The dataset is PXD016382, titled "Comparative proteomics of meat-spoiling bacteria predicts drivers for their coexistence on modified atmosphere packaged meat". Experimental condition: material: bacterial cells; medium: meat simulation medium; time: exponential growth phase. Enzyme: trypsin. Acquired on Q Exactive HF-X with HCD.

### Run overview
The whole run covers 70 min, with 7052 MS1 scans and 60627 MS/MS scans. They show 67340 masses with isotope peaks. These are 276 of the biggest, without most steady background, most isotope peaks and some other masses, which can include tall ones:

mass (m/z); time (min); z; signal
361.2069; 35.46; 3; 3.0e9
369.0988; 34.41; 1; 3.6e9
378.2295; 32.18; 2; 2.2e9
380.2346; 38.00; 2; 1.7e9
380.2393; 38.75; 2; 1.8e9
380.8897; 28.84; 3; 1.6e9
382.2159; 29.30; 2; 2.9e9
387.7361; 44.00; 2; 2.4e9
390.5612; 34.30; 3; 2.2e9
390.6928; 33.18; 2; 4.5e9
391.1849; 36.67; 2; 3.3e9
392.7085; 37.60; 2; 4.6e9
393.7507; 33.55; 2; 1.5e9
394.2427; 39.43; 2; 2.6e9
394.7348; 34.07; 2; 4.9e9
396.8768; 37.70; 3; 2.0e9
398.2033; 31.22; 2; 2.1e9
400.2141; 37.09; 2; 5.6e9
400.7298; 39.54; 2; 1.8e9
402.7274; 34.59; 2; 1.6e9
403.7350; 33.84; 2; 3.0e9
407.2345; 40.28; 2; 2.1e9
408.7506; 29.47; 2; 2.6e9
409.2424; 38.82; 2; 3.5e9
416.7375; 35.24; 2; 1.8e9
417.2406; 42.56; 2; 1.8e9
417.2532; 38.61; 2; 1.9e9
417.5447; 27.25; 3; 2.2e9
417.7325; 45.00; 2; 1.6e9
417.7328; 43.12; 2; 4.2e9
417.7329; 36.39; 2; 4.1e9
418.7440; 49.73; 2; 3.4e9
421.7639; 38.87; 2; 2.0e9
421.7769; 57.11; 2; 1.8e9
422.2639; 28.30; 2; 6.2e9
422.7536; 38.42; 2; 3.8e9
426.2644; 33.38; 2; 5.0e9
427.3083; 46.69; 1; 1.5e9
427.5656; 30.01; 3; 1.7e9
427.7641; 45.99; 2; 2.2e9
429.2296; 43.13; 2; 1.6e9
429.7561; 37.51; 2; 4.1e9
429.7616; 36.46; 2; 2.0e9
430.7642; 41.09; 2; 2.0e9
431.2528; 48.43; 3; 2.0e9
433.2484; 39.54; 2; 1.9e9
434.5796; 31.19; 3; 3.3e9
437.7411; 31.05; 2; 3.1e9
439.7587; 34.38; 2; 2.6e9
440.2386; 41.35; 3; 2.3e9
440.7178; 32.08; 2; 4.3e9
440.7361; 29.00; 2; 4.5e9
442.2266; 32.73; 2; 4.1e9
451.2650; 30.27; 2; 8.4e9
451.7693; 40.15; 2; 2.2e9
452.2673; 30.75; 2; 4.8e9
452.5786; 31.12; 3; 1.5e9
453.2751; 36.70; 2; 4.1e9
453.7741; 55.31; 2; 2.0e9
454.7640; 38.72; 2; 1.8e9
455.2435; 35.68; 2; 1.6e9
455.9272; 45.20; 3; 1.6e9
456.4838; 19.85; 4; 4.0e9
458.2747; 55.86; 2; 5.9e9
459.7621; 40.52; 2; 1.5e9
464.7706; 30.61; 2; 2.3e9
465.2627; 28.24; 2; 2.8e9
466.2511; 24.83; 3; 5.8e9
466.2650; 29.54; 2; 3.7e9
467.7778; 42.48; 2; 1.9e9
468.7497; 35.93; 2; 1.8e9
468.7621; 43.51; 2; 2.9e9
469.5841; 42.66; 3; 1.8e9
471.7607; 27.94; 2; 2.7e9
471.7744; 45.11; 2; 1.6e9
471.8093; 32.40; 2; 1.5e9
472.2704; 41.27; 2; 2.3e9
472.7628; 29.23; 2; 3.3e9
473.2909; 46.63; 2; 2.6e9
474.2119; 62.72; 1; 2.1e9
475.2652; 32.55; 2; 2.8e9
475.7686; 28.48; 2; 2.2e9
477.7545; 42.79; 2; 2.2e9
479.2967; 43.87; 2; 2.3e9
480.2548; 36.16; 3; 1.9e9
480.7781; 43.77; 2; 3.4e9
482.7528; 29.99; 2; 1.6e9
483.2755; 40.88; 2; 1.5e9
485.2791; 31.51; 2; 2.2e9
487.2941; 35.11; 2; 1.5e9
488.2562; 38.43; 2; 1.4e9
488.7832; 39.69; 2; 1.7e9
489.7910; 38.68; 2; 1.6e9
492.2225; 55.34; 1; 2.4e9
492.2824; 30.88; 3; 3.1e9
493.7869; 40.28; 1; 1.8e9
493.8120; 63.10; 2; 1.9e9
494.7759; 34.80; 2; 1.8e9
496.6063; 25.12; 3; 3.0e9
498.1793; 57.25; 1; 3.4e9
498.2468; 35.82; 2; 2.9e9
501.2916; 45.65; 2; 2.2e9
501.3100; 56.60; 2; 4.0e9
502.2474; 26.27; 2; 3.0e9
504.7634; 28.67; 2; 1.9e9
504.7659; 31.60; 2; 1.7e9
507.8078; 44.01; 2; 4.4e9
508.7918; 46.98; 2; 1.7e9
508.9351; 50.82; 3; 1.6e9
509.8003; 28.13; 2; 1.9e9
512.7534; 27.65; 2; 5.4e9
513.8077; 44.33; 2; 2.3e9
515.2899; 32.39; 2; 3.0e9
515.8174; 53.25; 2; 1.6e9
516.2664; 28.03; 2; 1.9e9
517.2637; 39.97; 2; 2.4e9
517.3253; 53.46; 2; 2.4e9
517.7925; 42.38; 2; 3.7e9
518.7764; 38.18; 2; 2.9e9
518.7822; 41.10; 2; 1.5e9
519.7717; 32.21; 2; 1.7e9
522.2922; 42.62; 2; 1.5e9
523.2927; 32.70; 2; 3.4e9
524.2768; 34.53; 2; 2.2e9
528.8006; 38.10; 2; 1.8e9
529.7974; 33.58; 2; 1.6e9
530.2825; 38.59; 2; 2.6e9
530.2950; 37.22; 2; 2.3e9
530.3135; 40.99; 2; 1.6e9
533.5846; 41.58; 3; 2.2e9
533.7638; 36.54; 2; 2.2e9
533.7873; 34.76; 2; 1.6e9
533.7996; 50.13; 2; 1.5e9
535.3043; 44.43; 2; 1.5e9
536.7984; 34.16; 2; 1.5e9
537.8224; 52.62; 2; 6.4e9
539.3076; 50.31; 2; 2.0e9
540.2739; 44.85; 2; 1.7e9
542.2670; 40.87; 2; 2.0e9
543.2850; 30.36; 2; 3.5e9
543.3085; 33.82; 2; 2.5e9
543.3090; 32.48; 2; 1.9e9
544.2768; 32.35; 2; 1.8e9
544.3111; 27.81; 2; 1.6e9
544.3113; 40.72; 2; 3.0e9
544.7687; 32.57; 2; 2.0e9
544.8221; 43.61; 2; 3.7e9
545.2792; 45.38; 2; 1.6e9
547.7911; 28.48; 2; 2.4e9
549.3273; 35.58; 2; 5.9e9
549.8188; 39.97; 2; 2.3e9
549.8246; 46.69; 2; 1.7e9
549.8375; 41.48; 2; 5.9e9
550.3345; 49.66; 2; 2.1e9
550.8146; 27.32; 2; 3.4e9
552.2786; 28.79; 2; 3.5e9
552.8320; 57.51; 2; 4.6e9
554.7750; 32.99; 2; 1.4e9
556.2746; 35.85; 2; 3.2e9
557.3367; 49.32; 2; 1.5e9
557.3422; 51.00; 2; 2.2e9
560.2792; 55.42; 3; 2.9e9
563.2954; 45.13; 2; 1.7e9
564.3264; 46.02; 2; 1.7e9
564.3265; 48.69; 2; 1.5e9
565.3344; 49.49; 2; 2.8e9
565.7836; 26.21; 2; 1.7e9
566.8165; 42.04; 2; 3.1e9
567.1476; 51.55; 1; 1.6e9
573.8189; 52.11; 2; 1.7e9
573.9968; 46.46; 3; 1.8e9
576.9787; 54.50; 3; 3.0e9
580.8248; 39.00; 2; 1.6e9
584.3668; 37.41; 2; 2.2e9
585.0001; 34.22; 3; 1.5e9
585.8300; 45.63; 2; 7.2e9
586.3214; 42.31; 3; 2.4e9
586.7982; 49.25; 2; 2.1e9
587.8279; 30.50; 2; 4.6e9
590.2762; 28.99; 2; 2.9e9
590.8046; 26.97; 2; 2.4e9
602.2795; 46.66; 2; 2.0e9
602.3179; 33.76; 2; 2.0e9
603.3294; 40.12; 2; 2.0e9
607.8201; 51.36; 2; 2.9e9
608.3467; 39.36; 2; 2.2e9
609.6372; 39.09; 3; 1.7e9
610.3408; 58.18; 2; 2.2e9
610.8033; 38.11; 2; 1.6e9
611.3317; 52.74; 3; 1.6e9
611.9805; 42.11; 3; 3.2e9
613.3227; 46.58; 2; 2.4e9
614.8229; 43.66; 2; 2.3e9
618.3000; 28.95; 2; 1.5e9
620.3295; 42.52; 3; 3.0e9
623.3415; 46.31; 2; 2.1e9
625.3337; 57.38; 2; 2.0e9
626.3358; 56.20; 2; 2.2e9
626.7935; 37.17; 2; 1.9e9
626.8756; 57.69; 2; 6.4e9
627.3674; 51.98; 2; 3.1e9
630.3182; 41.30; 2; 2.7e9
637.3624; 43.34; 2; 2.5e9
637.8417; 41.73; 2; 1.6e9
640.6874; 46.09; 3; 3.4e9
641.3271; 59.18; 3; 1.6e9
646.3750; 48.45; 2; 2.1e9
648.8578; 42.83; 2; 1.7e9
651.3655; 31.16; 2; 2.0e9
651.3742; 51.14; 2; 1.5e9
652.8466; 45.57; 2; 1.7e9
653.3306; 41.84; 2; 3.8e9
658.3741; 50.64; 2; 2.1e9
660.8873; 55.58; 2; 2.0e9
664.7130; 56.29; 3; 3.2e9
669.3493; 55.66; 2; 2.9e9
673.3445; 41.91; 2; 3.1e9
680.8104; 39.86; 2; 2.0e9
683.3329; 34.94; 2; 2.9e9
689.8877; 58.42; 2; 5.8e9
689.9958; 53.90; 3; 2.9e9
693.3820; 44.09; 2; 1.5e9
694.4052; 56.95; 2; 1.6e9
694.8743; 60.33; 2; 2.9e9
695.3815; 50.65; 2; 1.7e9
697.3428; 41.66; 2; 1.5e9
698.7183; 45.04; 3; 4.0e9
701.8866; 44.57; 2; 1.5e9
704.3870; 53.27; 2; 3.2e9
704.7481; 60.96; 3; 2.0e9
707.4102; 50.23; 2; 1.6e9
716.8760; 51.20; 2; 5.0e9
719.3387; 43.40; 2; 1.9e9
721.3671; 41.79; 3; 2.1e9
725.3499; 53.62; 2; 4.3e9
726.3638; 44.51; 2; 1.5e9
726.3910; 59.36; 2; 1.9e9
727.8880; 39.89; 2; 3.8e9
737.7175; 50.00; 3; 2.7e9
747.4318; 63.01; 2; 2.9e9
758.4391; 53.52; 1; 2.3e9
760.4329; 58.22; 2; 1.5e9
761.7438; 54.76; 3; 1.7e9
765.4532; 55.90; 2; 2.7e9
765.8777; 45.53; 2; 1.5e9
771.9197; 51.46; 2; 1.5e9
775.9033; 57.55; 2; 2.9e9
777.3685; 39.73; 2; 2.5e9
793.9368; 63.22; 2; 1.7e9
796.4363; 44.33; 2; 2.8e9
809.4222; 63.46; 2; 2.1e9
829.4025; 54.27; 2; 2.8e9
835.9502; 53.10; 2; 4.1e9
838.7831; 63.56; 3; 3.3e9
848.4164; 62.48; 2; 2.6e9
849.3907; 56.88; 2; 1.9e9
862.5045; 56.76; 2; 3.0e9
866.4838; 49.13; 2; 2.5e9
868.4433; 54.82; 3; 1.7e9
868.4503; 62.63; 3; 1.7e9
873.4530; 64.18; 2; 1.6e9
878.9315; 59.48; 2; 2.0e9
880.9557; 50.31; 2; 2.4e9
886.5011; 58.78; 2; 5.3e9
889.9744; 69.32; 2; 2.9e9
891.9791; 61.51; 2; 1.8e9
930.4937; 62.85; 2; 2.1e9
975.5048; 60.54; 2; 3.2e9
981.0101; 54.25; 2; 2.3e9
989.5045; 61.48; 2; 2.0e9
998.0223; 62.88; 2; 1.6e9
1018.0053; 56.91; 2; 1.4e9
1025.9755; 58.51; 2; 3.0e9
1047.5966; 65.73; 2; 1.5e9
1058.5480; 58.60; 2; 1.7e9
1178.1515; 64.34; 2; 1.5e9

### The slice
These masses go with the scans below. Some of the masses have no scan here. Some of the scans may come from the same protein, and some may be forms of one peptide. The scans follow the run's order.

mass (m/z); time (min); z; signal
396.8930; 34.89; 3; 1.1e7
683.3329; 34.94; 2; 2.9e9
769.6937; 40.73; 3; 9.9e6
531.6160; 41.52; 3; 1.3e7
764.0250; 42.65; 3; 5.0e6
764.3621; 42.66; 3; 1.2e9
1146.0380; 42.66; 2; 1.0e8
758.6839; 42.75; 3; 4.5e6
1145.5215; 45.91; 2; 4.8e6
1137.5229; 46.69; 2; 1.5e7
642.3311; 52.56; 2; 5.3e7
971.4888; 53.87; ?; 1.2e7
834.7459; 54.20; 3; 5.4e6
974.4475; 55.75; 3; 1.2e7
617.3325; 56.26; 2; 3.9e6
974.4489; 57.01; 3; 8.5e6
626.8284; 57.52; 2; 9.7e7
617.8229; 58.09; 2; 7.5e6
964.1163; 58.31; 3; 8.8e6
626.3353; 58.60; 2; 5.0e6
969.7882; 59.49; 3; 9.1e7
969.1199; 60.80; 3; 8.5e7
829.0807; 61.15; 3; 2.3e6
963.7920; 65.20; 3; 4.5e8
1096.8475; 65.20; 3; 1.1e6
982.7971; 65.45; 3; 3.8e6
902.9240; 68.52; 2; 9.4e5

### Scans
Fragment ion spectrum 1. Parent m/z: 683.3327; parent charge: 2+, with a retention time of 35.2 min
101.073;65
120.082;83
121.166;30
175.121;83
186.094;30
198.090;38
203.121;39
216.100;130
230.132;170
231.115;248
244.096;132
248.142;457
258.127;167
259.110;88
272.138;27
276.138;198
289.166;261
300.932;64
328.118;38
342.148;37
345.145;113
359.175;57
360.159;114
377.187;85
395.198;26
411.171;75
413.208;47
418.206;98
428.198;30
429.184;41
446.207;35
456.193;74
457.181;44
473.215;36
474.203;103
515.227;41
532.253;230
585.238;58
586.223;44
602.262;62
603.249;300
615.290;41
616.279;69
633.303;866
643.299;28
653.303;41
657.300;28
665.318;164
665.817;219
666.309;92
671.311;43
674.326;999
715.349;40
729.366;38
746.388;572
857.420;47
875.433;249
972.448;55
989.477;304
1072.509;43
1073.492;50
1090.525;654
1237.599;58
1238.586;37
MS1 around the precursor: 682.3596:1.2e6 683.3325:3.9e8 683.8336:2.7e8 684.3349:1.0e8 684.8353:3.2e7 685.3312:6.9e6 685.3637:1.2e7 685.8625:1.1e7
Ion assignments:
- 175.121: y1 +R
- 289.166: y2 +N
- 418.206: y3 +E
- 532.253: y4 +N
- 633.303: y5 +T
- 746.388: y6 +I
- 875.433: y7 +E
- 989.477: y8 +N
- 1090.525: y9 +T
- 1237.599: y10 +F
- 276.138: b2 +QF
- 377.187: b3 +T
- 272.138: y2-NH3
- 515.227: y4-NH3
- 615.290: y5-H2O
- 616.279: y5-NH3
- 729.366: y6-NH3
- 857.420: y7-H2O
- 972.448: y8-NH3
- 1072.509: y9-H2O
- 1073.492: y9-NH3
- 258.127: b2-H2O
- 259.110: b2-NH3
- 359.175: b3-H2O
- 360.159: b3-NH3
- 473.215: b4-H2O
- 474.203: b4-NH3
- 602.262: b5-H2O
- 603.249: b5-NH3
- 715.349: b6-H2O
- 101.073: a1
- 248.142: a2
- 674.326: parent-H2O++
- 198.090: int(TN-H2O)
- 216.100: int(TN)
- 244.096: int(NE)
- 345.145: int(TNE)
- 120.082: F immonium
Likeliest peptide: QFTNEITNENR [99%]

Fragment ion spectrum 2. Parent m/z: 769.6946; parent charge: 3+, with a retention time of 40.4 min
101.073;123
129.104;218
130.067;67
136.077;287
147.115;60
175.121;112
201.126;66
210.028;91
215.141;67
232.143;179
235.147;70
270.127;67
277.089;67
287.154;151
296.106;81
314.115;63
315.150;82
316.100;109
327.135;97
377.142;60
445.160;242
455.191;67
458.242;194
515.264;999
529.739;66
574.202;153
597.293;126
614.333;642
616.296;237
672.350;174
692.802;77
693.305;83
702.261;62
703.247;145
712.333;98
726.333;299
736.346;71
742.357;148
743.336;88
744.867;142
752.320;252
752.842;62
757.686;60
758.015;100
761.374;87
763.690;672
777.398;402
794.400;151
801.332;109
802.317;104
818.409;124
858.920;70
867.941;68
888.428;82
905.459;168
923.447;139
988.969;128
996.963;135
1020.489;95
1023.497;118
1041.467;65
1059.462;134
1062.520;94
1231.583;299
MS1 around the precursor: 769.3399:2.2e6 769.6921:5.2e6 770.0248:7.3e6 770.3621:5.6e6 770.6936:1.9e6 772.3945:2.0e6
Ion assignments:
- 175.121: y1 +R
- 232.143: y2 +G
- 458.242: y4 +PE
- 515.264: y5 +G
- 614.333: y6 +V
- 777.398: y7 +Y
- 905.459: y8 +Q
- 1020.489: y9 +D
- 1231.583: y11 +PN
- 616.296: y11++
- 744.867: y13++ +KE
- 794.400: y14++ +V
- 858.920: y15++ +E
- 923.447: y16++ +E
- 996.963: y17++ +M[Oxidation]
- 315.150: b2 +QW
- 888.428: y8-NH3
- 736.346: y13-NH3++
- 445.160: b3-NH3
- 574.202: b4-NH3
- 702.261: b5-H2O
- 703.247: b5-NH3
- 801.332: b6-H2O
- 802.317: b6-NH3
- 1059.462: b8-NH3
- 529.739: b8-H2O++
- 692.802: b11-H2O++
- 101.073: a1
- 287.154: a2
- 763.690: parent-H2O+++
- 277.089: int(M[Oxidation]E)
- 327.135: int(PND)
- 455.191: int(PNDQ)
- 136.077: Y immonium
- 693.305: b11-H2O++ 13C
Likeliest peptide: QWM[Oxidation]EEVKEPNDQYVGPEGR [99%]

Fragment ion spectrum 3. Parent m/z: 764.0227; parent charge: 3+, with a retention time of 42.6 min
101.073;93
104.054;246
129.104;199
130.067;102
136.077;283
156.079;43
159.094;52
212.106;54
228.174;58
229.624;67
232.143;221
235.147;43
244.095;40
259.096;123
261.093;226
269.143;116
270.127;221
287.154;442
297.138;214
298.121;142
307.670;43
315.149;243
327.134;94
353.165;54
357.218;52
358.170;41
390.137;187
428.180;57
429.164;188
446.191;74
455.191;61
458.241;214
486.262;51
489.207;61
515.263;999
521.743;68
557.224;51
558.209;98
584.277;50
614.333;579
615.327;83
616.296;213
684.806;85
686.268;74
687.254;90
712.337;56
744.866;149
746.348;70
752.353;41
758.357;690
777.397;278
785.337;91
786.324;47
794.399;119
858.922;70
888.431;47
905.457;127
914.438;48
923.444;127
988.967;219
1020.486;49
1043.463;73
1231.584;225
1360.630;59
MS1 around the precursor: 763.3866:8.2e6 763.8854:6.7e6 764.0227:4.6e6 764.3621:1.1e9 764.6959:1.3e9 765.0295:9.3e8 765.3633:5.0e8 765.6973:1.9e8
Against scan 2, this peptide measures about 17.02 Da lighter. Recurring here: scan 2's y8, y9, y11, y11++, y13++, y14++, y15++ and y16++.
Ion assignments:
- 232.143: y2 +GR
- 458.241: y4 +PE
- 229.624: y4++
- 515.263: y5 +G
- 614.333: y6 +V
- 307.670: y6++
- 777.397: y7 +Y
- 905.457: y8 +Q
- 1020.486: y9 +D
- 1231.584: y11 +PN
- 616.296: y11++
- 1360.630: y12 +E
- 744.866: y13++ +K
- 794.399: y14++ +V
- 858.922: y15++ +E
- 923.444: y16++ +E
- 298.121: b2 +[Gln->pyro-Glu]-QW
- 888.431: y8-NH3
- 914.438: y16-H2O++
- 270.127: a2
- 212.106: int(PN)
- 228.174: int(VK)
- 244.095: int(DQ)
- 259.096: int(EE)
- 327.134: int(PND)
- 357.218: int(EVK)
- 455.191: int(PNDQ)
- 486.262: int(EEVK)
- 101.073: Q immonium
- 104.054: M immonium
- 136.077: Y immonium
- 159.094: W immonium
Likeliest peptide: [Gln->pyro-Glu]-QWM[Oxidation]EEVKEPNDQYVGPEGR [90%]

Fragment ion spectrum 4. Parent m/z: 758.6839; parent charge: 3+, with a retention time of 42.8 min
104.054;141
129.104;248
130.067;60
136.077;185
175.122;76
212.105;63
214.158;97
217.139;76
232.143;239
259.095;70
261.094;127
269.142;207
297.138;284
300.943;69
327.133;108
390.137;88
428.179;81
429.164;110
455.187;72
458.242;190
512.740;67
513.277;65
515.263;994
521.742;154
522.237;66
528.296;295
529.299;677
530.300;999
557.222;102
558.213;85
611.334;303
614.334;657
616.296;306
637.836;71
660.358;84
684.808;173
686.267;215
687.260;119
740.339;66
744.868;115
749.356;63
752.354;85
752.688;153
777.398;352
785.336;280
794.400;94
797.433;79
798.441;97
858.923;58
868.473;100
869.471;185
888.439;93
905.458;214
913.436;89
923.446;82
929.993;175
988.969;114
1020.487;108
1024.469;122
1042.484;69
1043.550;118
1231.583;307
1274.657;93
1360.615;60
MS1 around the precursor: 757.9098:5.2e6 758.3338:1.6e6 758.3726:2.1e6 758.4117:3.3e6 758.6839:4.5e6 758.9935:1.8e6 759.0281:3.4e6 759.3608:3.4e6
Compared with scan 3, the neutral mass is about 16.02 Da lighter. The peaks in common include scan 3's y8, y9, y11, y11++, y13++, y14++, y15++ and y16++.
Ion assignments:
- 175.122: y1 +R
- 232.143: y2 +G
- 458.242: y4 +PE
- 515.263: y5 +G
- 614.334: y6 +V
- 777.398: y7 +Y
- 905.458: y8 +Q
- 1020.487: y9 +D
- 1231.583: y11 +PN
- 616.296: y11++
- 744.868: y13++ +KE
- 794.400: y14++ +V
- 858.923: y15++ +E
- 923.446: y16++ +E
- 988.969: y17++ +M
- 429.164: b3 +[Gln->pyro-Glu]-QWM
- 558.213: b4 +E
- 687.260: b5 +E
- 522.237: b8++ +VKE
- 888.439: y8-NH3
- 752.688: parent-H2O+++
- 327.133: int(PND)
- 390.137: int(MEE)
- 104.054: M immonium
- 136.077: Y immonium
Likeliest peptide: [Gln->pyro-Glu]-QWMEEVKEPNDQYVGPEGR [99%]

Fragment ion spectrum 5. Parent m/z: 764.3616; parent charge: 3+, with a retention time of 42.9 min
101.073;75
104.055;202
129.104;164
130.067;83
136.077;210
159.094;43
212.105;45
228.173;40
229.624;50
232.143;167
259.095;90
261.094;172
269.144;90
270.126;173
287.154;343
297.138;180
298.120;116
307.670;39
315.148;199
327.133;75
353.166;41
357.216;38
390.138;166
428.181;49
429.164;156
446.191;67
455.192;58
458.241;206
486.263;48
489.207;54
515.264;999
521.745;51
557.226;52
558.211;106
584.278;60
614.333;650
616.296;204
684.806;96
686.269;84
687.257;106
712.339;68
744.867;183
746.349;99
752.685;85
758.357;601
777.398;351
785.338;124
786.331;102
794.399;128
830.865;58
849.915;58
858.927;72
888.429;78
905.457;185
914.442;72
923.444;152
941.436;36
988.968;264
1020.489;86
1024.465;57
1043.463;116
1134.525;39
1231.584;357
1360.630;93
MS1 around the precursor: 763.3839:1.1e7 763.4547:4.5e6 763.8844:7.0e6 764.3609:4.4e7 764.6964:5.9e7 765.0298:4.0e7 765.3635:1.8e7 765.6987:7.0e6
Relative to scan 2, the neutral mass is about 16.00 Da lighter. The peaks in common include scan 2's y8, y9, y11, y11++, y13++, y14++, y15++ and y16++. Shifted by that mass, divided by the ion's charge: that scan's y17++ to 988.968.
Ion assignments:
- 232.143: y2 +GR
- 458.241: y4 +PE
- 229.624: y4++
- 515.264: y5 +G
- 614.333: y6 +V
- 307.670: y6++
- 777.398: y7 +Y
- 905.457: y8 +Q
- 1020.489: y9 +D
- 1134.525: y10 +N
- 1231.584: y11 +P
- 616.296: y11++
- 1360.630: y12 +E
- 744.867: y13++ +K
- 794.399: y14++ +V
- 858.927: y15++ +E
- 923.444: y16++ +E
- 988.968: y17++ +M
- 315.148: b2 +QW
- 446.191: b3 +M
- 888.429: y8-NH3
- 849.915: y15-H2O++
- 914.442: y16-H2O++
- 297.138: b2-H2O
- 298.120: b2-NH3
- 428.181: b3-H2O
- 429.164: b3-NH3
- 557.226: b4-H2O
- 558.211: b4-NH3
- 686.269: b5-H2O
- 687.257: b5-NH3
- 785.338: b6-H2O
- 1043.463: b8-NH3
- 521.745: b8-H2O++
- 684.806: b11-H2O++
- 830.865: b13-NH3++
- 101.073: a1
- 287.154: a2
- 758.357: parent-H2O+++
- 212.105: int(PN)
- 228.173: int(VK)
- 259.095: int(EE)
- 261.094: int(ME)
- 327.133: int(PND)
- 357.216: int(EVK)
- 390.138: int(MEE)
- 455.192: int(PNDQ)
- 486.263: int(EEVK)
- 489.207: int(MEEV)
- 104.055: M immonium
- 136.077: Y immonium
- 159.094: W immonium
Likeliest peptide: QWMEEVKEPNDQYVGPEGR [99%]

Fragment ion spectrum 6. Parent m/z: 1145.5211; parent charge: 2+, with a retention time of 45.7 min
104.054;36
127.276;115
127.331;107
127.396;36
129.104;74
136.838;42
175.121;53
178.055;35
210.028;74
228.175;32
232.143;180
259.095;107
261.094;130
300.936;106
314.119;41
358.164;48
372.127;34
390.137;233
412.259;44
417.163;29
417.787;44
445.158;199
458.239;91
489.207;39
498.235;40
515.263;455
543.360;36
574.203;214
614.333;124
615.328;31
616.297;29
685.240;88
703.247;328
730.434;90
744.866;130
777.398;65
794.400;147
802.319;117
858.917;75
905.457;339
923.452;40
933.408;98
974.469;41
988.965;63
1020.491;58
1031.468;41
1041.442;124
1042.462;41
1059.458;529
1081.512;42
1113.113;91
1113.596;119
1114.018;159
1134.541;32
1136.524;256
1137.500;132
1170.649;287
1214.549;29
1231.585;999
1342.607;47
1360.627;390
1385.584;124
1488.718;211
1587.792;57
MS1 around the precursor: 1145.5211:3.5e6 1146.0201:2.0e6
Same neutral mass as scan 3, in a different charge state, but 3 min later. Recurring here: that scan's y9, y11, y11++, y12, y13++, y14++, y15++ and y16++.
Ion assignments:
- 175.121: y1 +R
- 232.143: y2 +G
- 458.239: y4 +PE
- 515.263: y5 +G
- 614.333: y6 +V
- 777.398: y7 +Y
- 905.457: y8 +Q
- 1020.491: y9 +D
- 1134.541: y10 +N
- 1231.585: y11 +P
- 616.297: y11++
- 1360.627: y12 +E
- 1488.718: y13 +K
- 744.866: y13++
- 1587.792: y14 +V
- 794.400: y14++
- 858.917: y15++ +E
- 923.452: y16++ +E
- 445.158: b3 +[Gln->pyro-Glu]-QWM[Oxidation]
- 574.203: b4 +E
- 703.247: b5 +E
- 802.319: b6 +V
- 1059.458: b8 +KE
- 1385.584: b11 +PND
- 498.235: y5-NH3
- 1214.549: y11-NH3
- 1342.607: y12-H2O
- 685.240: b5-H2O
- 1041.442: b8-H2O
- 417.163: a3
- 1031.468: a8
- 1136.524: parent-H2O++
- 228.175: int(VK)
- 259.095: int(EE)
- 358.164: int(EEV)
- 104.054: M immonium
Likeliest peptide: [Gln->pyro-Glu]-QWM[Oxidation]EEVKEPNDQYVGPEGR [70%]; or [Gln->pyro-Glu]-QW[Oxidation]MEEVKEPNDQYVGPEGR [30%]
The fragments leave the site open.

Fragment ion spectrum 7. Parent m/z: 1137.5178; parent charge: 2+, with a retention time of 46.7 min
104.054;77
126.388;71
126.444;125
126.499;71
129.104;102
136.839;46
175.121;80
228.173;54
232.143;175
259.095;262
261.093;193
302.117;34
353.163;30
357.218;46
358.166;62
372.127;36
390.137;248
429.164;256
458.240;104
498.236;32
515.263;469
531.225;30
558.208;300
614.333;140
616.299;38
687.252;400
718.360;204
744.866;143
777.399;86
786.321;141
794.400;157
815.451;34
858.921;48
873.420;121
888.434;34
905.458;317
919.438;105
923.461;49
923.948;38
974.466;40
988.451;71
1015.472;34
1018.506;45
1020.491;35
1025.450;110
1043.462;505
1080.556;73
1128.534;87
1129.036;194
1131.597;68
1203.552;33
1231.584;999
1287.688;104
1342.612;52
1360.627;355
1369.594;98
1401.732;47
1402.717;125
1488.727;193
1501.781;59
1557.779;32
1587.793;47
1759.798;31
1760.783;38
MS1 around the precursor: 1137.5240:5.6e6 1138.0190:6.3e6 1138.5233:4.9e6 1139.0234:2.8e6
Same neutral mass as scan 4, in a different charge state, but 4 min later. Recurring here: that scan's y7, y8, y9, y11, y11++, y13++, y14++ and y15++.
Ion assignments:
- 175.121: y1 +R
- 232.143: y2 +G
- 458.240: y4 +PE
- 515.263: y5 +G
- 614.333: y6 +V
- 777.399: y7 +Y
- 905.458: y8 +Q
- 1020.491: y9 +D
- 1231.584: y11 +PN
- 616.299: y11++
- 1360.627: y12 +E
- 1488.727: y13 +K
- 744.866: y13++
- 1587.793: y14 +V
- 794.400: y14++
- 858.921: y15++ +E
- 429.164: b3 +[Gln->pyro-Glu]-QWM
- 558.208: b4 +E
- 687.252: b5 +E
- 786.321: b6 +V
- 1043.462: b8 +KE
- 1369.594: b11 +PND
- 1759.798: b14 +QYV
- 498.236: y5-NH3
- 888.434: y8-NH3
- 1342.612: y12-H2O
- 1025.450: b8-H2O
- 1015.472: a8
- 228.173: int(VK)
- 259.095: int(EE)
- 261.093: int(ME)
- 357.218: int(EVK)
- 358.166: int(EEV)
- 372.127: int(MEE-H2O)
- 390.137: int(MEE)
- 104.054: M immonium
Likeliest peptide: [Gln->pyro-Glu]-QWMEEVKEPNDQYVGPEGR [90%]
Likely co-fragmented peptide: DWQTDKVNGVLVSNPPYGER, 2+, precursor 1137.57. Ions: b2 302.117, b4 531.225, y6 718.360, b7 873.420, y8 919.438, y9 1018.506, y10 1131.597, y12 1287.688, y13 1401.732

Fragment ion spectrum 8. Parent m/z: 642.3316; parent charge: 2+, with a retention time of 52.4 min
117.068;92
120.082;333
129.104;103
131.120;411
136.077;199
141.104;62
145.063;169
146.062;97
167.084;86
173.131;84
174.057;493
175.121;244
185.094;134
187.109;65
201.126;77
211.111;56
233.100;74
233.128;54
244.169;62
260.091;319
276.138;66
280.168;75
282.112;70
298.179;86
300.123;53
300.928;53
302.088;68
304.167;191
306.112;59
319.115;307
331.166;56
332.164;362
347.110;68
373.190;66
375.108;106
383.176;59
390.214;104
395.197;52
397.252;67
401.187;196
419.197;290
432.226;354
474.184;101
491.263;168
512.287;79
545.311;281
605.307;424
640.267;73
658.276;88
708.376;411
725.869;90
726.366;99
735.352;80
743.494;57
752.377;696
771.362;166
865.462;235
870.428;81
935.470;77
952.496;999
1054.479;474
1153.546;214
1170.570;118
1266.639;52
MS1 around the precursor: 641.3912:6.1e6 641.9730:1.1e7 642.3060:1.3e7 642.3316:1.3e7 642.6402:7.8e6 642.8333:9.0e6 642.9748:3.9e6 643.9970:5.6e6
Ion assignments:
- 175.121: y1 +R
- 390.214: y3 +TN
- 491.263: y4 +T
- 605.307: y5 +N
- 752.377: y6 +F
- 865.462: y7 +L
- 952.496: y8 +S
- 1170.570: y9 +W[Dioxidation]
- 332.164: b2 +LW[Dioxidation]
- 419.197: b3 +S
- 373.190: y3-NH3
- 735.352: y6-NH3
- 935.470: y8-NH3
- 1153.546: y9-NH3
- 401.187: b3-H2O
- 304.167: a2
- 173.131: int(SL-CO)
- 201.126: int(SL)
- 306.112: int(W[Dioxidation]S)
- 120.082: F immonium
Likeliest peptide: LW[Dioxidation]SLFNTTNR [90%]

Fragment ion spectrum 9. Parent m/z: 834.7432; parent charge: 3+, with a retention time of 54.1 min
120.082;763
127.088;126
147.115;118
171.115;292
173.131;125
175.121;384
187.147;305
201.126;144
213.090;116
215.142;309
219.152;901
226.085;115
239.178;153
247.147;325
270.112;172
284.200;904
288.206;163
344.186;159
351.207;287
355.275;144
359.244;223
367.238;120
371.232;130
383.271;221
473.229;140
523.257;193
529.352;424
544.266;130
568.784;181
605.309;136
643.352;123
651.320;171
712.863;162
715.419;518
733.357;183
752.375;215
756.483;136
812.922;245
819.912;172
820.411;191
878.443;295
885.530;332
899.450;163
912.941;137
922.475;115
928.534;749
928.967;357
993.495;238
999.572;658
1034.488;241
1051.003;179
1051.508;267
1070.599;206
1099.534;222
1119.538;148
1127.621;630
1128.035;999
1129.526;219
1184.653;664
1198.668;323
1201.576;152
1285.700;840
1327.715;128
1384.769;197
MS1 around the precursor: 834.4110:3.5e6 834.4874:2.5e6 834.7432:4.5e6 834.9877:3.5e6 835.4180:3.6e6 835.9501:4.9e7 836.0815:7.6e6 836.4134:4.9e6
Ion assignments:
- 175.121: y1 +R
- 605.309: y5
- 752.375: y6 +F
- 812.922: y13++
- 878.443: y14++ +M
- 928.967: y15++ +T
- 993.495: y16++ +E
- 1051.003: y17++ +D
- 1099.534: y18++ +P
- 733.357: y18+++
- 1128.035: y19++ +G
- 1201.576: y20++ +F
- 247.147: b2 +VF
- 568.784: y9-H2O++
- 1119.538: y19-NH3++
- 219.152: a2
- 270.112: int(GPD)
- 120.082: F immonium
- 1051.508: y17++ 13C
Likeliest peptide: VFGPDETMSNRLW[Oxidation]SLFNTTNR picked at isotope +1 [85%]; or VFGPDETM[Oxidation]SNRLWSLFNTTNR picked at isotope +1 [10%]
The fragments leave the site open.

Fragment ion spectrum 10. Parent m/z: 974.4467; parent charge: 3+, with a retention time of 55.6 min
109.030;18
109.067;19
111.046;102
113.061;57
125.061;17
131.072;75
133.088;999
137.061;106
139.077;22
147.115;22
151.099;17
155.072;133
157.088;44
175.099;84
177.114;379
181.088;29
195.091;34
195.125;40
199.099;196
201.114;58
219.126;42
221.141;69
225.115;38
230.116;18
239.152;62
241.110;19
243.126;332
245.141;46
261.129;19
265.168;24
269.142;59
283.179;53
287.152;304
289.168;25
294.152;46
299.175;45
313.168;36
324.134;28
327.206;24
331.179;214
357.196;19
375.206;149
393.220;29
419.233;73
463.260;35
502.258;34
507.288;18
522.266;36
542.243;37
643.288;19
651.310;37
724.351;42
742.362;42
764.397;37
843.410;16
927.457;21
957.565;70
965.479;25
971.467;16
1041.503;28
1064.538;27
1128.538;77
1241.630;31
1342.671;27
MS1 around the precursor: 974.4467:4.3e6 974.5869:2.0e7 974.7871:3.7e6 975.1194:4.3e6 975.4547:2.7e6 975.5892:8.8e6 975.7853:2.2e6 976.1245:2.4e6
Ion assignments:
- 147.115: y1 +K
- 294.152: y2 +M[Oxidation]
- 393.220: y3 +V
- 522.266: y4 +E
- 651.310: y5 +E
- 764.397: y6 +L
- 927.457: y7 +Y
- 1041.503: y8 +N
- 1128.538: y9 +S
- 1241.630: y10 +L
- 1342.671: y11 +T
- 195.091: b2 +GH
- 324.134: b3 +E
- 542.243: b5 +FA
- 643.288: b6 +T
- 742.362: b7 +V
- 843.410: b8 +T
- 971.467: b9 +Q
- 1064.538: y9-CH4SO
- 724.351: b7-H2O
Likeliest peptide: GHEFATVTQNM[Oxidation]DMTTLSNYLEEVM[Oxidation]K [45%]; or GHEFATVTQNMDM[Oxidation]TTLSNYLEEVM[Oxidation]K [45%]
The fragments leave the site open.

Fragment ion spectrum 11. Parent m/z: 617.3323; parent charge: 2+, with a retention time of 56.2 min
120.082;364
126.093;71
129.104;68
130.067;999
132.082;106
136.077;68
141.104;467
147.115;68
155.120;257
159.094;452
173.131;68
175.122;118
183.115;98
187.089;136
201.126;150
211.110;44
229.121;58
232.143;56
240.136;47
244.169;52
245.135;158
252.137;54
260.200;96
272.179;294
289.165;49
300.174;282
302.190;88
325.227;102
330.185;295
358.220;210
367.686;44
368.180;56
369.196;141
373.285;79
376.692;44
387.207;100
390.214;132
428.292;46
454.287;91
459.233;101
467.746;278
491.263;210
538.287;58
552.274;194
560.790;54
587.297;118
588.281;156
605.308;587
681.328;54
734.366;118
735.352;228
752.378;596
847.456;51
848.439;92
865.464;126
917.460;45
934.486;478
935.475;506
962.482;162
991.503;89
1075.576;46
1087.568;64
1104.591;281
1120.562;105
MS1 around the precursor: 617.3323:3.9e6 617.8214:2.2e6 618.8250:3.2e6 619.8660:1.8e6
Ion assignments: -
Likeliest peptide: unassigned

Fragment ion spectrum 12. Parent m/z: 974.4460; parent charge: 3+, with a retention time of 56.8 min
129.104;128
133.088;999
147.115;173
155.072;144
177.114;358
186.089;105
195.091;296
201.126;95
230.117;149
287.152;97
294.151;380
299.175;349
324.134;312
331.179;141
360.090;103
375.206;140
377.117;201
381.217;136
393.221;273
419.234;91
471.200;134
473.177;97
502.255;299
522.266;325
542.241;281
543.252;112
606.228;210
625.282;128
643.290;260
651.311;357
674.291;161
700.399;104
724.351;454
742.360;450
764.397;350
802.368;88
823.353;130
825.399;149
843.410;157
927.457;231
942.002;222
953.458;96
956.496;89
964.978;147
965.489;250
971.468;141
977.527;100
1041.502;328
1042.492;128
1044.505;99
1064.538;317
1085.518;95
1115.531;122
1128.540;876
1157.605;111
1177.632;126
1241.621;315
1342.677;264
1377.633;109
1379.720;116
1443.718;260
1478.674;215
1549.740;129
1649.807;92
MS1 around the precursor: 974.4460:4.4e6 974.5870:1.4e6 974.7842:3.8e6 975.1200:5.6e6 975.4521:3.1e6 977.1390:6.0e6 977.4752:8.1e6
Ion assignments:
- 147.115: y1 +K
- 294.151: y2 +M[Oxidation]
- 393.221: y3 +V
- 522.266: y4 +E
- 651.311: y5 +E
- 764.397: y6 +L
- 927.457: y7 +Y
- 1041.502: y8 +N
- 1128.540: y9 +S
- 1241.621: y10 +L
- 1342.677: y11 +T
- 1443.718: y12 +T
- 195.091: b2 +GH
- 324.134: b3 +E
- 471.200: b4 +F
- 542.241: b5 +A
- 643.290: b6 +T
- 742.360: b7 +V
- 843.410: b8 +T
- 971.468: b9 +Q
- 1085.518: b10 +N
- 674.291: b12++ +M[Oxidation]D
- 129.104: y1-H2O
- 700.399: y6-CH4SO
- 1064.538: y9-CH4SO
- 1379.720: y12-CH4SO
- 625.282: b6-H2O
- 724.351: b7-H2O
- 825.399: b8-H2O
- 953.458: b9-H2O
- 201.126: int(TV)
- 230.117: int(TQ)
- 377.117: int(NM[Oxidation]D)
- 419.234: int(FATV)
Likeliest peptide: GHEFATVTQNM[Oxidation]DMTTLSNYLEEVM[Oxidation]K [75%]; or GHEFATVTQNMDM[Oxidation]TTLSNYLEEVM[Oxidation]K [10%]
The fragments leave the site open.

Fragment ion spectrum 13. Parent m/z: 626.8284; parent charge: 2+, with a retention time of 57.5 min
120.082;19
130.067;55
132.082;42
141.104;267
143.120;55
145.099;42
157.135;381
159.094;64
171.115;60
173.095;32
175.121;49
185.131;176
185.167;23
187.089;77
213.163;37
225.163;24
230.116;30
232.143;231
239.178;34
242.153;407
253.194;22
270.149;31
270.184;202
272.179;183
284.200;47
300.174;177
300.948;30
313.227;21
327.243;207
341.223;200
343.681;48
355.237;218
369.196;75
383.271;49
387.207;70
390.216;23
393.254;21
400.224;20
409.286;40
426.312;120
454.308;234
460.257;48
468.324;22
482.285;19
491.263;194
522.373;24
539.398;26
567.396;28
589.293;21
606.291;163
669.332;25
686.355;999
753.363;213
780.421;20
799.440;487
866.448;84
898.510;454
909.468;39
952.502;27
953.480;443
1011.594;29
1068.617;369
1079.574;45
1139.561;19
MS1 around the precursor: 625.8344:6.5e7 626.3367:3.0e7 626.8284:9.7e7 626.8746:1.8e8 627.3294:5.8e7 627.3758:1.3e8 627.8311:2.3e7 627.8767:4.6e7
Compared with scan 8, the neutral mass is about 31.01 Da lighter. Recurring here: that scan's y1, y3 and y4. Moved by the same mass: that scan's y9 to 1139.561.
Ion assignments:
- 175.121: y1 +R
- 390.216: y3 +TN
- 491.263: y4 +T
- 606.291: y5 +N[Deamidated]
- 753.363: y6 +F
- 866.448: y7 +L
- 953.480: y8 +S
- 1139.561: y9 +W
- 300.174: b2 +LW
- 387.207: b3 +S
- 369.196: b3-H2O
- 482.285: b4-H2O
- 272.179: a2
- 120.082: F immonium
- 159.094: W immonium
Likeliest peptide: LWSLFN[Deamidated]TTNR [99%]

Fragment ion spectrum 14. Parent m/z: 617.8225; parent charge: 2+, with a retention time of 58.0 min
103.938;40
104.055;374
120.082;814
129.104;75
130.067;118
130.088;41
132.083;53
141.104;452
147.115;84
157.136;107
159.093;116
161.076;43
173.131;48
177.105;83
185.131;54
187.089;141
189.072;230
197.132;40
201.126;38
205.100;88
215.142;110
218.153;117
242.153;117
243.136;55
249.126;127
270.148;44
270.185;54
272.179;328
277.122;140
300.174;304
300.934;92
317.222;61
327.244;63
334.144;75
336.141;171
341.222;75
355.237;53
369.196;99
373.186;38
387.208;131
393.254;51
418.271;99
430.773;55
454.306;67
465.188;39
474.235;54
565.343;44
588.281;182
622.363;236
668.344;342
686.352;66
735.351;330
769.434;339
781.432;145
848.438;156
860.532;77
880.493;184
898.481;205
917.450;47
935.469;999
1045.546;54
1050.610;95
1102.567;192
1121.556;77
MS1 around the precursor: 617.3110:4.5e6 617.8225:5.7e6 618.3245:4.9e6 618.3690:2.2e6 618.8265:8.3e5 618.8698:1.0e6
Compared with scan 13, this peptide measures about 18.01 Da lighter. The peaks in common include scan 13's b2 and b3. Moved by the same mass: that scan's y5 to 588.281, y6 to 735.351, y7 to 848.438, y8 to 935.469, y9 to 1121.556.
Ion assignments:
- 373.186: y3 +TN[Ammonia-loss]R
- 474.235: y4 +T
- 588.281: y5 +N
- 735.351: y6 +F
- 848.438: y7 +L
- 935.469: y8 +S
- 1121.556: y9 +W
- 300.174: b2 +LW
- 387.208: b3 +S
- 917.450: y8-H2O
- 369.196: b3-H2O
- 272.179: a2
- 120.082: F immonium
- 159.093: W immonium
Likeliest peptide: LWSLFNTTN[Ammonia-loss]R [65%]

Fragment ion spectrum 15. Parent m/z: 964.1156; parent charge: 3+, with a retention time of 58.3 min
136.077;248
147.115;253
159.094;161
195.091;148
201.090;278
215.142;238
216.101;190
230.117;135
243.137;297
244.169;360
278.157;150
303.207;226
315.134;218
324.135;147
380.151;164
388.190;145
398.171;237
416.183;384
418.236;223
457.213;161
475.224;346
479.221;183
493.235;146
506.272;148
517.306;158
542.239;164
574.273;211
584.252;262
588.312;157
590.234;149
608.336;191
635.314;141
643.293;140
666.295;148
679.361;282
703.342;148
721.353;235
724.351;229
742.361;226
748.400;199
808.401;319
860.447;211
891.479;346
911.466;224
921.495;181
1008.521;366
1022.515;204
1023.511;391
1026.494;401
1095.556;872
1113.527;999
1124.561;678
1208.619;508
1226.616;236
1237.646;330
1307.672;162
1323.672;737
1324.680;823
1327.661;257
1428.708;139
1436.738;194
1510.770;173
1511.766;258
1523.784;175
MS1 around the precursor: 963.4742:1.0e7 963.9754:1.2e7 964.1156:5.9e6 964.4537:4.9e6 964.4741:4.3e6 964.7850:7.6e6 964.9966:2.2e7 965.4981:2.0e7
Ion assignments:
- 147.115: y1 +K
- 278.157: y2 +M
- 506.272: y4 +EV
- 635.314: y5 +E
- 748.400: y6 +L
- 911.466: y7 +Y
- 1026.494: y8 +N[Deamidated]
- 1113.527: y9 +S
- 1226.616: y10 +L
- 1327.661: y11 +T
- 1428.708: y12 +T
- 195.091: b2 +GH
- 324.135: b3 +E
- 542.239: b5 +FA
- 643.293: b6 +T
- 742.361: b7 +V
- 666.295: b12++
- 724.351: b7-H2O
- 479.221: int(LSN[Deamidated]Y)
- 136.077: Y immonium
Likeliest peptide: GHEFATVTQNMDMTTLSN[Deamidated]YLEEVMK [99%]

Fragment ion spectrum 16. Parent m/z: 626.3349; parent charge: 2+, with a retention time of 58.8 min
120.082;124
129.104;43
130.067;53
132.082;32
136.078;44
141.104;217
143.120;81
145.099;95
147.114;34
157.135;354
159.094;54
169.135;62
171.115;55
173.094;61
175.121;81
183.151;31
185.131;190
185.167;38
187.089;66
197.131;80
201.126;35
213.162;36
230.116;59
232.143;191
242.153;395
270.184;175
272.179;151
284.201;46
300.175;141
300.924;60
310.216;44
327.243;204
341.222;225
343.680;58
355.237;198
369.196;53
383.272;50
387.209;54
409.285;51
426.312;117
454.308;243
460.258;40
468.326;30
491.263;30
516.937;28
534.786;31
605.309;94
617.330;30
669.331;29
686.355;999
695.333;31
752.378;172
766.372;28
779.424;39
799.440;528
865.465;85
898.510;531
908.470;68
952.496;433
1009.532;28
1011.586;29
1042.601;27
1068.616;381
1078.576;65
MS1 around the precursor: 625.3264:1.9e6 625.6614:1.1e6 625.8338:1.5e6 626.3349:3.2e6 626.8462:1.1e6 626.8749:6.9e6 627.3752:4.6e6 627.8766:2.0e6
Relative to scan 13, the neutral mass is about 0.99 Da lighter. The peaks in common include that scan's b2, b3, y1 and y4. Shifted by that mass: scan 13's y5 to 605.309, y6 to 752.378, y7 to 865.465, y8 to 952.496.
Ion assignments:
- 175.121: y1 +R
- 491.263: y4 +TTN
- 605.309: y5 +N
- 752.378: y6 +F
- 865.465: y7 +L
- 952.496: y8 +S
- 300.175: b2 +LW
- 387.209: b3 +S
- 369.196: b3-H2O
- 272.179: a2
- 617.330: parent-H2O++
- 120.082: F immonium
- 159.094: W immonium
Likeliest peptide: LWSLFNTTNR [99%]
Likely co-fragmented peptide: AIGLVIPELDGR, 2+, precursor 626.87. Ions: b2 185.131, y2 232.143, b3 242.153, b4 355.237, b5 454.308, y4 460.258, y6 686.355, y7 799.440, y8 898.510, y10 1068.616

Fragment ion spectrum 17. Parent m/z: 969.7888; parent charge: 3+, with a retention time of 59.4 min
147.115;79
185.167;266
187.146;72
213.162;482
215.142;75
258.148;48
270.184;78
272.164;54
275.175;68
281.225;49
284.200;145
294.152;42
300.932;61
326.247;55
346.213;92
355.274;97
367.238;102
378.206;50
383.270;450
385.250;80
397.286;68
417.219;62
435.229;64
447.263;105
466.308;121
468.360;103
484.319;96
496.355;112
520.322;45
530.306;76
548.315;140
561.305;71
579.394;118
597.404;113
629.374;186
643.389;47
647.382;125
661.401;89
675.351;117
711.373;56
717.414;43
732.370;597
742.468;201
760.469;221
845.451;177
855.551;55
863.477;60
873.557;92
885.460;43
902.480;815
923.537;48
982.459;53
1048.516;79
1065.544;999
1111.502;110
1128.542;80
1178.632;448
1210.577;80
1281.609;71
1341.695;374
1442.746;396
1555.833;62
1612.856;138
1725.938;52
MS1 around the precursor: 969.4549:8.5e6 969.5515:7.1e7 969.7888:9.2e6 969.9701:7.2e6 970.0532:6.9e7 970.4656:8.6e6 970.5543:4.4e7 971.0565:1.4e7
Ion assignments: -
Likeliest peptide: none found

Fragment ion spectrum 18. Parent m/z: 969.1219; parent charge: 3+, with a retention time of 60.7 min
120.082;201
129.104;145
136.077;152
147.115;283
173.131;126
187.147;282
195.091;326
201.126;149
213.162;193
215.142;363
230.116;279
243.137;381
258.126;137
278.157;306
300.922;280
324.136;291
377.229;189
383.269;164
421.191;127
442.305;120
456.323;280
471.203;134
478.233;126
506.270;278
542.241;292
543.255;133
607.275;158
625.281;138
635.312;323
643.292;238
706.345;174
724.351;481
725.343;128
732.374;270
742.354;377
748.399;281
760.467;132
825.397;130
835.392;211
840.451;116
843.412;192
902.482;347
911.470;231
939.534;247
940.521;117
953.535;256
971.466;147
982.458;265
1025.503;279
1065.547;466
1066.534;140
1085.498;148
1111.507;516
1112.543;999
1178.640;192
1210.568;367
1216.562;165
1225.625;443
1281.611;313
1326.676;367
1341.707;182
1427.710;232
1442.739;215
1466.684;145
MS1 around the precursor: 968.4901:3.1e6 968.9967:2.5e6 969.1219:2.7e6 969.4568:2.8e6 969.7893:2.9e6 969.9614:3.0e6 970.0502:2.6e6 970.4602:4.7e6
Relative to scan 15, this peptide measures about 15.02 Da heavier. Shared peaks include that scan's b6, b7, y1, y2, y4, y5, y6 and y7.
Ion assignments:
- 147.115: y1 +K
- 278.157: y2 +M
- 377.229: y3 +V
- 506.270: y4 +E
- 635.312: y5 +E
- 748.399: y6 +L
- 911.470: y7 +Y
- 1025.503: y8 +N
- 1112.543: y9 +S
- 1225.625: y10 +L
- 1326.676: y11 +T
- 1427.710: y12 +T
- 195.091: b2 +GH
- 324.136: b3 +E
- 471.203: b4 +F
- 542.241: b5 +A
- 643.292: b6 +T
- 742.354: b7 +V
- 843.412: b8 +T
- 971.466: b9 +Q
- 1085.498: b10 +N
- 543.255: b10++
- 1216.562: b11 +M
- 129.104: y1-H2O
- 625.281: b6-H2O
- 724.351: b7-H2O
- 825.397: b8-H2O
- 173.131: int(TV-CO)
- 201.126: int(TV)
- 230.116: int(TQ)
- 243.137: int(LE)
- 120.082: F immonium
- 136.077: Y immonium
Likeliest peptide: GHEFATVTQNMDM[Oxidation]TTLSNYLEEVMK [85%]; or GHEFATVTQNM[Oxidation]DMTTLSNYLEEVMK [15%]
The fragments leave the site open.
Likely co-fragmented peptide: TLEEGQAVEFEVETSDR, 2+, precursor 969.96. Ions: b2 215.142, y4 478.233, y5 607.275, y6 706.345, y7 835.392, y8 982.458, y9 1111.507, y10 1210.568, y11 1281.611, y13 1466.684

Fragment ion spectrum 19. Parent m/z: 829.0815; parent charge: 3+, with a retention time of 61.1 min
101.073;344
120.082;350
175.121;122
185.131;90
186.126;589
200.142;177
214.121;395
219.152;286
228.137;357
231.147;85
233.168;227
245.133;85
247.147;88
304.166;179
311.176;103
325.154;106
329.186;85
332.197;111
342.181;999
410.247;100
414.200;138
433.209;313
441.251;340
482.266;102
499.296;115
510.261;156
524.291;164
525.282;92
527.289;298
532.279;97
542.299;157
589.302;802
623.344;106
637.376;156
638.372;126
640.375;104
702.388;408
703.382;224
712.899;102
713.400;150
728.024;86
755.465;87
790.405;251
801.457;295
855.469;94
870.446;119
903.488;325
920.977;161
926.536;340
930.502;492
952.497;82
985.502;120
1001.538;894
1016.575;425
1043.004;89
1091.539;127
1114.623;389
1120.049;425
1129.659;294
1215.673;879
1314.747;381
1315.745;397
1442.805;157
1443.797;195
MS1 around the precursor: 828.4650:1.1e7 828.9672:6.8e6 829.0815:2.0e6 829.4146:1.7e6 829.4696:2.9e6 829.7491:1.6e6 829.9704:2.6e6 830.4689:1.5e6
Ion assignments:
- 175.121: y1 +R
- 952.497: y8
- 870.446: y14++
- 920.977: y15++ +T
- 985.502: y16++ +E
- 1043.004: y17++ +D
- 1091.539: y18++ +P
- 728.024: y18+++
- 1120.049: y19++ +G
- 247.147: b2 +VF
- 304.166: b3 +G
- 219.152: a2
- 120.082: F immonium
Likeliest peptide: VFGPDETMSNRLWSLFNTTNR [90%]
Likely co-fragmented peptide: NVQVTLAEVLGVEER, 2+, precursor 828.46. Ions: b2 214.121, b3 342.181, y3 433.209, b4 441.251, y4 532.279, b5 542.299, y5 589.302, y6 702.388, y7 801.457, b8 855.469, y8 930.502, y9 1001.538, y10 1114.623, y11 1215.673, y12 1314.747, y13 1442.805

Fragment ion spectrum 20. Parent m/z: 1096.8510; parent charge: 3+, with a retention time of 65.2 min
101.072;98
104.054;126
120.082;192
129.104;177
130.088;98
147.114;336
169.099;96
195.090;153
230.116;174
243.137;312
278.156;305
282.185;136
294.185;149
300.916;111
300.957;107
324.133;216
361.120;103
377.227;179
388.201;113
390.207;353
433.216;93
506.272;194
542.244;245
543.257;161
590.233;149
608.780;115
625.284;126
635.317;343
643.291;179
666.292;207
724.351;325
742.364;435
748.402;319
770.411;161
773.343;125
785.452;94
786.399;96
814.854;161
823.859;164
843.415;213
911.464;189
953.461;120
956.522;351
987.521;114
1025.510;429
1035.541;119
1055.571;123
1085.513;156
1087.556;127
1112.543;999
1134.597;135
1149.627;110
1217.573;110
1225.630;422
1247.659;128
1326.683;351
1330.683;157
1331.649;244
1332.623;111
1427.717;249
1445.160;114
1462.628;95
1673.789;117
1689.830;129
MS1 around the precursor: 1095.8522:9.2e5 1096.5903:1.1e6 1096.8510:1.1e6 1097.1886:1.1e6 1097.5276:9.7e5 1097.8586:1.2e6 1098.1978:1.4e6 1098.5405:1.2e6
Compared with scan 18, the neutral mass is about 383.19 Da heavier. Recurring here: that scan's y5, y6, y7, y8, y9, y10, y11 and y12.
Ion assignments:
- 147.114: y1 +K
- 278.156: y2 +M
- 377.227: y3 +V
- 506.272: y4 +E
- 635.317: y5 +E
- 748.402: y6 +L
- 911.464: y7 +Y
- 1025.510: y8 +N
- 1112.543: y9 +S
- 1225.630: y10 +L
- 1326.683: y11 +T
- 1427.717: y12 +T
- 1673.789: y14 +DM
- 1445.160: y25++
- 129.104: y1-H2O
- 130.088: y1-NH3
- 324.133: int(GHE)
- 361.120: int(NMD)
- 101.072: Q immonium
- 104.054: M immonium
- 120.082: F immonium
Likeliest peptide: ENRGHEFATVTQNMDMTTLSNYLEEVMK [99%]

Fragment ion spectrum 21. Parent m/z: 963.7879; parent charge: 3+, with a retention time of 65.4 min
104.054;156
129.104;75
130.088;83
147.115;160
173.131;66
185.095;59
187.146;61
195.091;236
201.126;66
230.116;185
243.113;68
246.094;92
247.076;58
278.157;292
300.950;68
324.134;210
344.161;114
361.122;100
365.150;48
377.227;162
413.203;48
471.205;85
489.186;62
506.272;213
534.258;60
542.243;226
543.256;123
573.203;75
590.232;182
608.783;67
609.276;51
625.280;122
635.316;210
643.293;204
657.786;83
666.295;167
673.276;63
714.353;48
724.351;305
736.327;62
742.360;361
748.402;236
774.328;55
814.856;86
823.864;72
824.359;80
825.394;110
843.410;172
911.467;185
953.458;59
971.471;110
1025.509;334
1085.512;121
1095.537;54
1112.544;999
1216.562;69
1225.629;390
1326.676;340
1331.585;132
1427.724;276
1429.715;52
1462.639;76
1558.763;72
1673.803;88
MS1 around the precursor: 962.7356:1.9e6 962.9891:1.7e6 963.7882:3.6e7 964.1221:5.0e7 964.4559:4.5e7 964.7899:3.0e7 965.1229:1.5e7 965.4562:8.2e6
Compared with scan 15, the neutral mass is about 0.98 Da lighter. Shared peaks include scan 15's b7, b12++, y1, y2, y4, y5, y6 and y7. Shifted by that mass: scan 15's y8 to 1025.509, y9 to 1112.544, y10 to 1225.629, y11 to 1326.676, y12 to 1427.724.
Ion assignments:
- 147.115: y1 +K
- 278.157: y2 +M
- 377.227: y3 +V
- 506.272: y4 +E
- 635.316: y5 +E
- 748.402: y6 +L
- 911.467: y7 +Y
- 1025.509: y8 +N
- 1112.544: y9 +S
- 1225.629: y10 +L
- 1326.676: y11 +T
- 1427.724: y12 +T
- 1558.763: y13 +M
- 1673.803: y14 +D
- 195.091: b2 +GH
- 324.134: b3 +E
- 471.205: b4 +F
- 542.243: b5 +A
- 643.293: b6 +T
- 742.360: b7 +V
- 843.410: b8 +T
- 971.471: b9 +Q
- 1085.512: b10 +N
- 543.256: b10++
- 1216.562: b11 +M
- 608.783: b11++
- 1331.585: b12 +D
- 666.295: b12++
- 1462.639: b13 +M
- 129.104: y1-H2O
- 130.088: y1-NH3
- 625.280: b6-H2O
- 724.351: b7-H2O
- 825.394: b8-H2O
- 413.203: b8-H2O++
- 953.458: b9-H2O
- 534.258: b10-H2O++
- 657.786: b12-NH3++
- 823.864: b15-H2O++
- 824.359: b15-NH3++
- 173.131: int(TV-CO)
- 201.126: int(TV)
- 230.116: int(TQ)
- 243.113: int(QN)
- 246.094: int(NM)
- 247.076: int(MD)
- 344.161: int(TQN)
- 361.122: int(NMD)
- 365.150: int(SNY)
- 104.054: M immonium
Likeliest peptide: GHEFATVTQNMDMTTLSNYLEEVMK [99%]

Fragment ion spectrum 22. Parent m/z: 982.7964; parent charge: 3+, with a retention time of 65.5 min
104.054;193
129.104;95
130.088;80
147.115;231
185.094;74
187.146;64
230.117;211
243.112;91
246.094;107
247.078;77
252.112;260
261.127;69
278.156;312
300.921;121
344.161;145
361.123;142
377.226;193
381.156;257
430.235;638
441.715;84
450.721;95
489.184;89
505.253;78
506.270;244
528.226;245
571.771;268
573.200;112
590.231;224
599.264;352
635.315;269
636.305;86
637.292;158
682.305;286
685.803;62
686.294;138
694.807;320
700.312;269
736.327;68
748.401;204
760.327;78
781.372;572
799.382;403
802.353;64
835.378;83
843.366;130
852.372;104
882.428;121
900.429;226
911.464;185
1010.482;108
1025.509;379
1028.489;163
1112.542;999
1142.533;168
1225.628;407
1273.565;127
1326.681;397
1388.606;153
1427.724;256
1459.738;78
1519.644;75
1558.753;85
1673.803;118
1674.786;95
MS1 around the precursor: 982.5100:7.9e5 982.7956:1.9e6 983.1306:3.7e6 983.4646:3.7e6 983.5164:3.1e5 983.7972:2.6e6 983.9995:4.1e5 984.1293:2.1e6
Compared with scan 21, the neutral mass is about 57.03 Da heavier. Shared peaks include that scan's y6, y7, y8, y9, y10, y11, y12 and y14. Shifted by that mass: that scan's b2 to 252.112, b3 to 381.156, b4 to 528.226, b5 to 599.264, b6 to 700.312.
Ion assignments:
- 147.115: y1 +K
- 278.156: y2 +M
- 377.226: y3 +V
- 506.270: y4 +E
- 635.315: y5 +E
- 748.401: y6 +L
- 911.464: y7 +Y
- 1025.509: y8 +N
- 1112.542: y9 +S
- 1225.628: y10 +L
- 1326.681: y11 +T
- 1427.724: y12 +T
- 1673.803: y14 +DM
- 252.112: b2 +[Carbamidomethyl]-GH
- 381.156: b3 +E
- 528.226: b4 +F
- 599.264: b5 +A
- 700.312: b6 +T
- 799.382: b7 +V
- 900.429: b8 +T
- 450.721: b8++
- 1028.489: b9 +Q
- 1142.533: b10 +N
- 571.771: b10++
- 637.292: b11++ +M
- 1388.606: b12 +D
- 694.807: b12++
- 1519.644: b13 +M
- 760.327: b13++
- 129.104: y1-H2O
- 130.088: y1-NH3
- 261.127: y2-NH3
- 682.305: b6-H2O
- 781.372: b7-H2O
- 882.428: b8-H2O
- 441.715: b8-H2O++
- 1010.482: b9-H2O
- 685.803: b12-H2O++
- 686.294: b12-NH3++
- 852.372: b15-H2O++
- 230.117: int(TQ)
- 243.112: int(QN)
- 246.094: int(NM)
- 247.078: int(MD)
- 344.161: int(TQN)
- 361.123: int(NMD)
- 430.235: int(TVTQ)
- 489.184: int(QNMD)
- 104.054: M immonium
Likeliest peptide: [Carbamidomethyl]-GHEFATVTQNMDMTTLSNYLEEVMK [50%]; or GH[Carbamidomethyl]EFATVTQNMDMTTLSNYLEEVMK [20%]
The fragments leave the site open.

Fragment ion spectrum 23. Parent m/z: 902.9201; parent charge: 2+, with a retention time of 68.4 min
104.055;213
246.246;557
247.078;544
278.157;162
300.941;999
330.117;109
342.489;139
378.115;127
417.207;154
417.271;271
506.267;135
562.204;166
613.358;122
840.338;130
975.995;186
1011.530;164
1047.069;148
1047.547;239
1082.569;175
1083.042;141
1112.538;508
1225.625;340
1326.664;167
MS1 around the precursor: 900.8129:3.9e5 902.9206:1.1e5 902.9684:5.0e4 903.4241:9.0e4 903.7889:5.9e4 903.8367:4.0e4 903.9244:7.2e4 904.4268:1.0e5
Against scan 21, the neutral mass is about 1084.52 Da lighter. Recurring here: that scan's y2, y4, y9, y10 and y11. Moved by the same mass: scan 21's b13 to 378.115 (b3 here).
Ion assignments:
- 278.157: y2 +MK
- 506.267: y4 +EV
- 1112.538: y9
- 1225.625: y10 +L
- 1326.664: y11 +T
- 247.078: b2 +MD
- 378.115: b3 +M
- 562.204: b5-H2O
- 104.055: M immonium
Likeliest peptide: MDMTTLSNYLEEVMK [99%]

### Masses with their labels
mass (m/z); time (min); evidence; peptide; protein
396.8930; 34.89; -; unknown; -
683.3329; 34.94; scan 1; QFTNEITNENR; Phosphoketolase family protein (A0AB35G1H8)
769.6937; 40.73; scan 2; QWM[Oxidation]EEVKEPNDQYVGPEGR; Phosphoketolase family protein (A0AB35G1H8)
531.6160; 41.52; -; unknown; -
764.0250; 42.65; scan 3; [Gln->pyro-Glu]-QWM[Oxidation]EEVKEPNDQYVGPEGR; Phosphoketolase family protein (A0AB35G1H8)
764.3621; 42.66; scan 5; QWMEEVKEPNDQYVGPEGR; Phosphoketolase family protein (A0AB35G1H8)
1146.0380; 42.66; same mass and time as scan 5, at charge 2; QWMEEVKEPNDQYVGPEGR; Phosphoketolase family protein (A0AB35G1H8)
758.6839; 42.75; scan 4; [Gln->pyro-Glu]-QWMEEVKEPNDQYVGPEGR; Phosphoketolase family protein (A0AB35G1H8)
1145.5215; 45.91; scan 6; [Gln->pyro-Glu]-QWM[Oxidation]EEVKEPNDQYVGPEGR (site uncertain); Phosphoketolase family protein (A0AB35G1H8)
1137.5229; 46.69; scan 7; [Gln->pyro-Glu]-QWMEEVKEPNDQYVGPEGR; Phosphoketolase family protein (A0AB35G1H8)
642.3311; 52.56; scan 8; LW[Dioxidation]SLFNTTNR; Phosphoketolase family protein (A0AB35G1H8)
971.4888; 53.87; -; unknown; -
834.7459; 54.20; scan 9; VFGPDETMSNRLW[Oxidation]SLFNTTNR picked at isotope +1 (site uncertain); Phosphoketolase family protein (A0AB35G1H8)
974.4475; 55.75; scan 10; GHEFATVTQNM[Oxidation]DMTTLSNYLEEVM[Oxidation]K (site uncertain); Phosphoketolase family protein (A0AB35G1H8)
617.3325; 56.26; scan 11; unknown; -
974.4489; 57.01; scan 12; GHEFATVTQNM[Oxidation]DMTTLSNYLEEVM[Oxidation]K (site uncertain); Phosphoketolase family protein (A0AB35G1H8)
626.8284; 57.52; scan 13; LWSLFN[Deamidated]TTNR; Phosphoketolase family protein (A0AB35G1H8)
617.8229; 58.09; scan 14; LWSLFNTTN[Ammonia-loss]R (uncertain); Phosphoketolase family protein (A0AB35G1H8), if the peptide is right
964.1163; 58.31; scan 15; GHEFATVTQNMDMTTLSN[Deamidated]YLEEVMK; Phosphoketolase family protein (A0AB35G1H8)
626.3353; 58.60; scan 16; LWSLFNTTNR; Phosphoketolase family protein (A0AB35G1H8)
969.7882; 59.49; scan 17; unknown; -
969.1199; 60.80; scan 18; GHEFATVTQNMDM[Oxidation]TTLSNYLEEVMK (site uncertain); Phosphoketolase family protein (A0AB35G1H8)
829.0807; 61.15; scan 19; VFGPDETMSNRLWSLFNTTNR; Phosphoketolase family protein (A0AB35G1H8)
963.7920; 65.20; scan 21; GHEFATVTQNMDMTTLSNYLEEVMK; Phosphoketolase family protein (A0AB35G1H8)
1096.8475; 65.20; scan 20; ENRGHEFATVTQNMDMTTLSNYLEEVMK; Phosphoketolase family protein (A0AB35G1H8)
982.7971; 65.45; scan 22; [Carbamidomethyl]-GHEFATVTQNMDMTTLSNYLEEVMK (uncertain); Phosphoketolase family protein (A0AB35G1H8), if the peptide is right
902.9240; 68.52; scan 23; MDMTTLSNYLEEVMK; Phosphoketolase family protein (A0AB35G1H8)

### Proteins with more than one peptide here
- Scans 1, 2, 3, 4, 5, 6, 7, 8, 9, 10, 12, 13, 15, 16, 18, 19, 20, 21 and 23: 7 peptides of Phosphoketolase family protein (KII88_08430, A0AB35G1H8). These scans cover residues 392-427 and 435-474 of its 817 residues. Scans 14 and 22 may belong here too.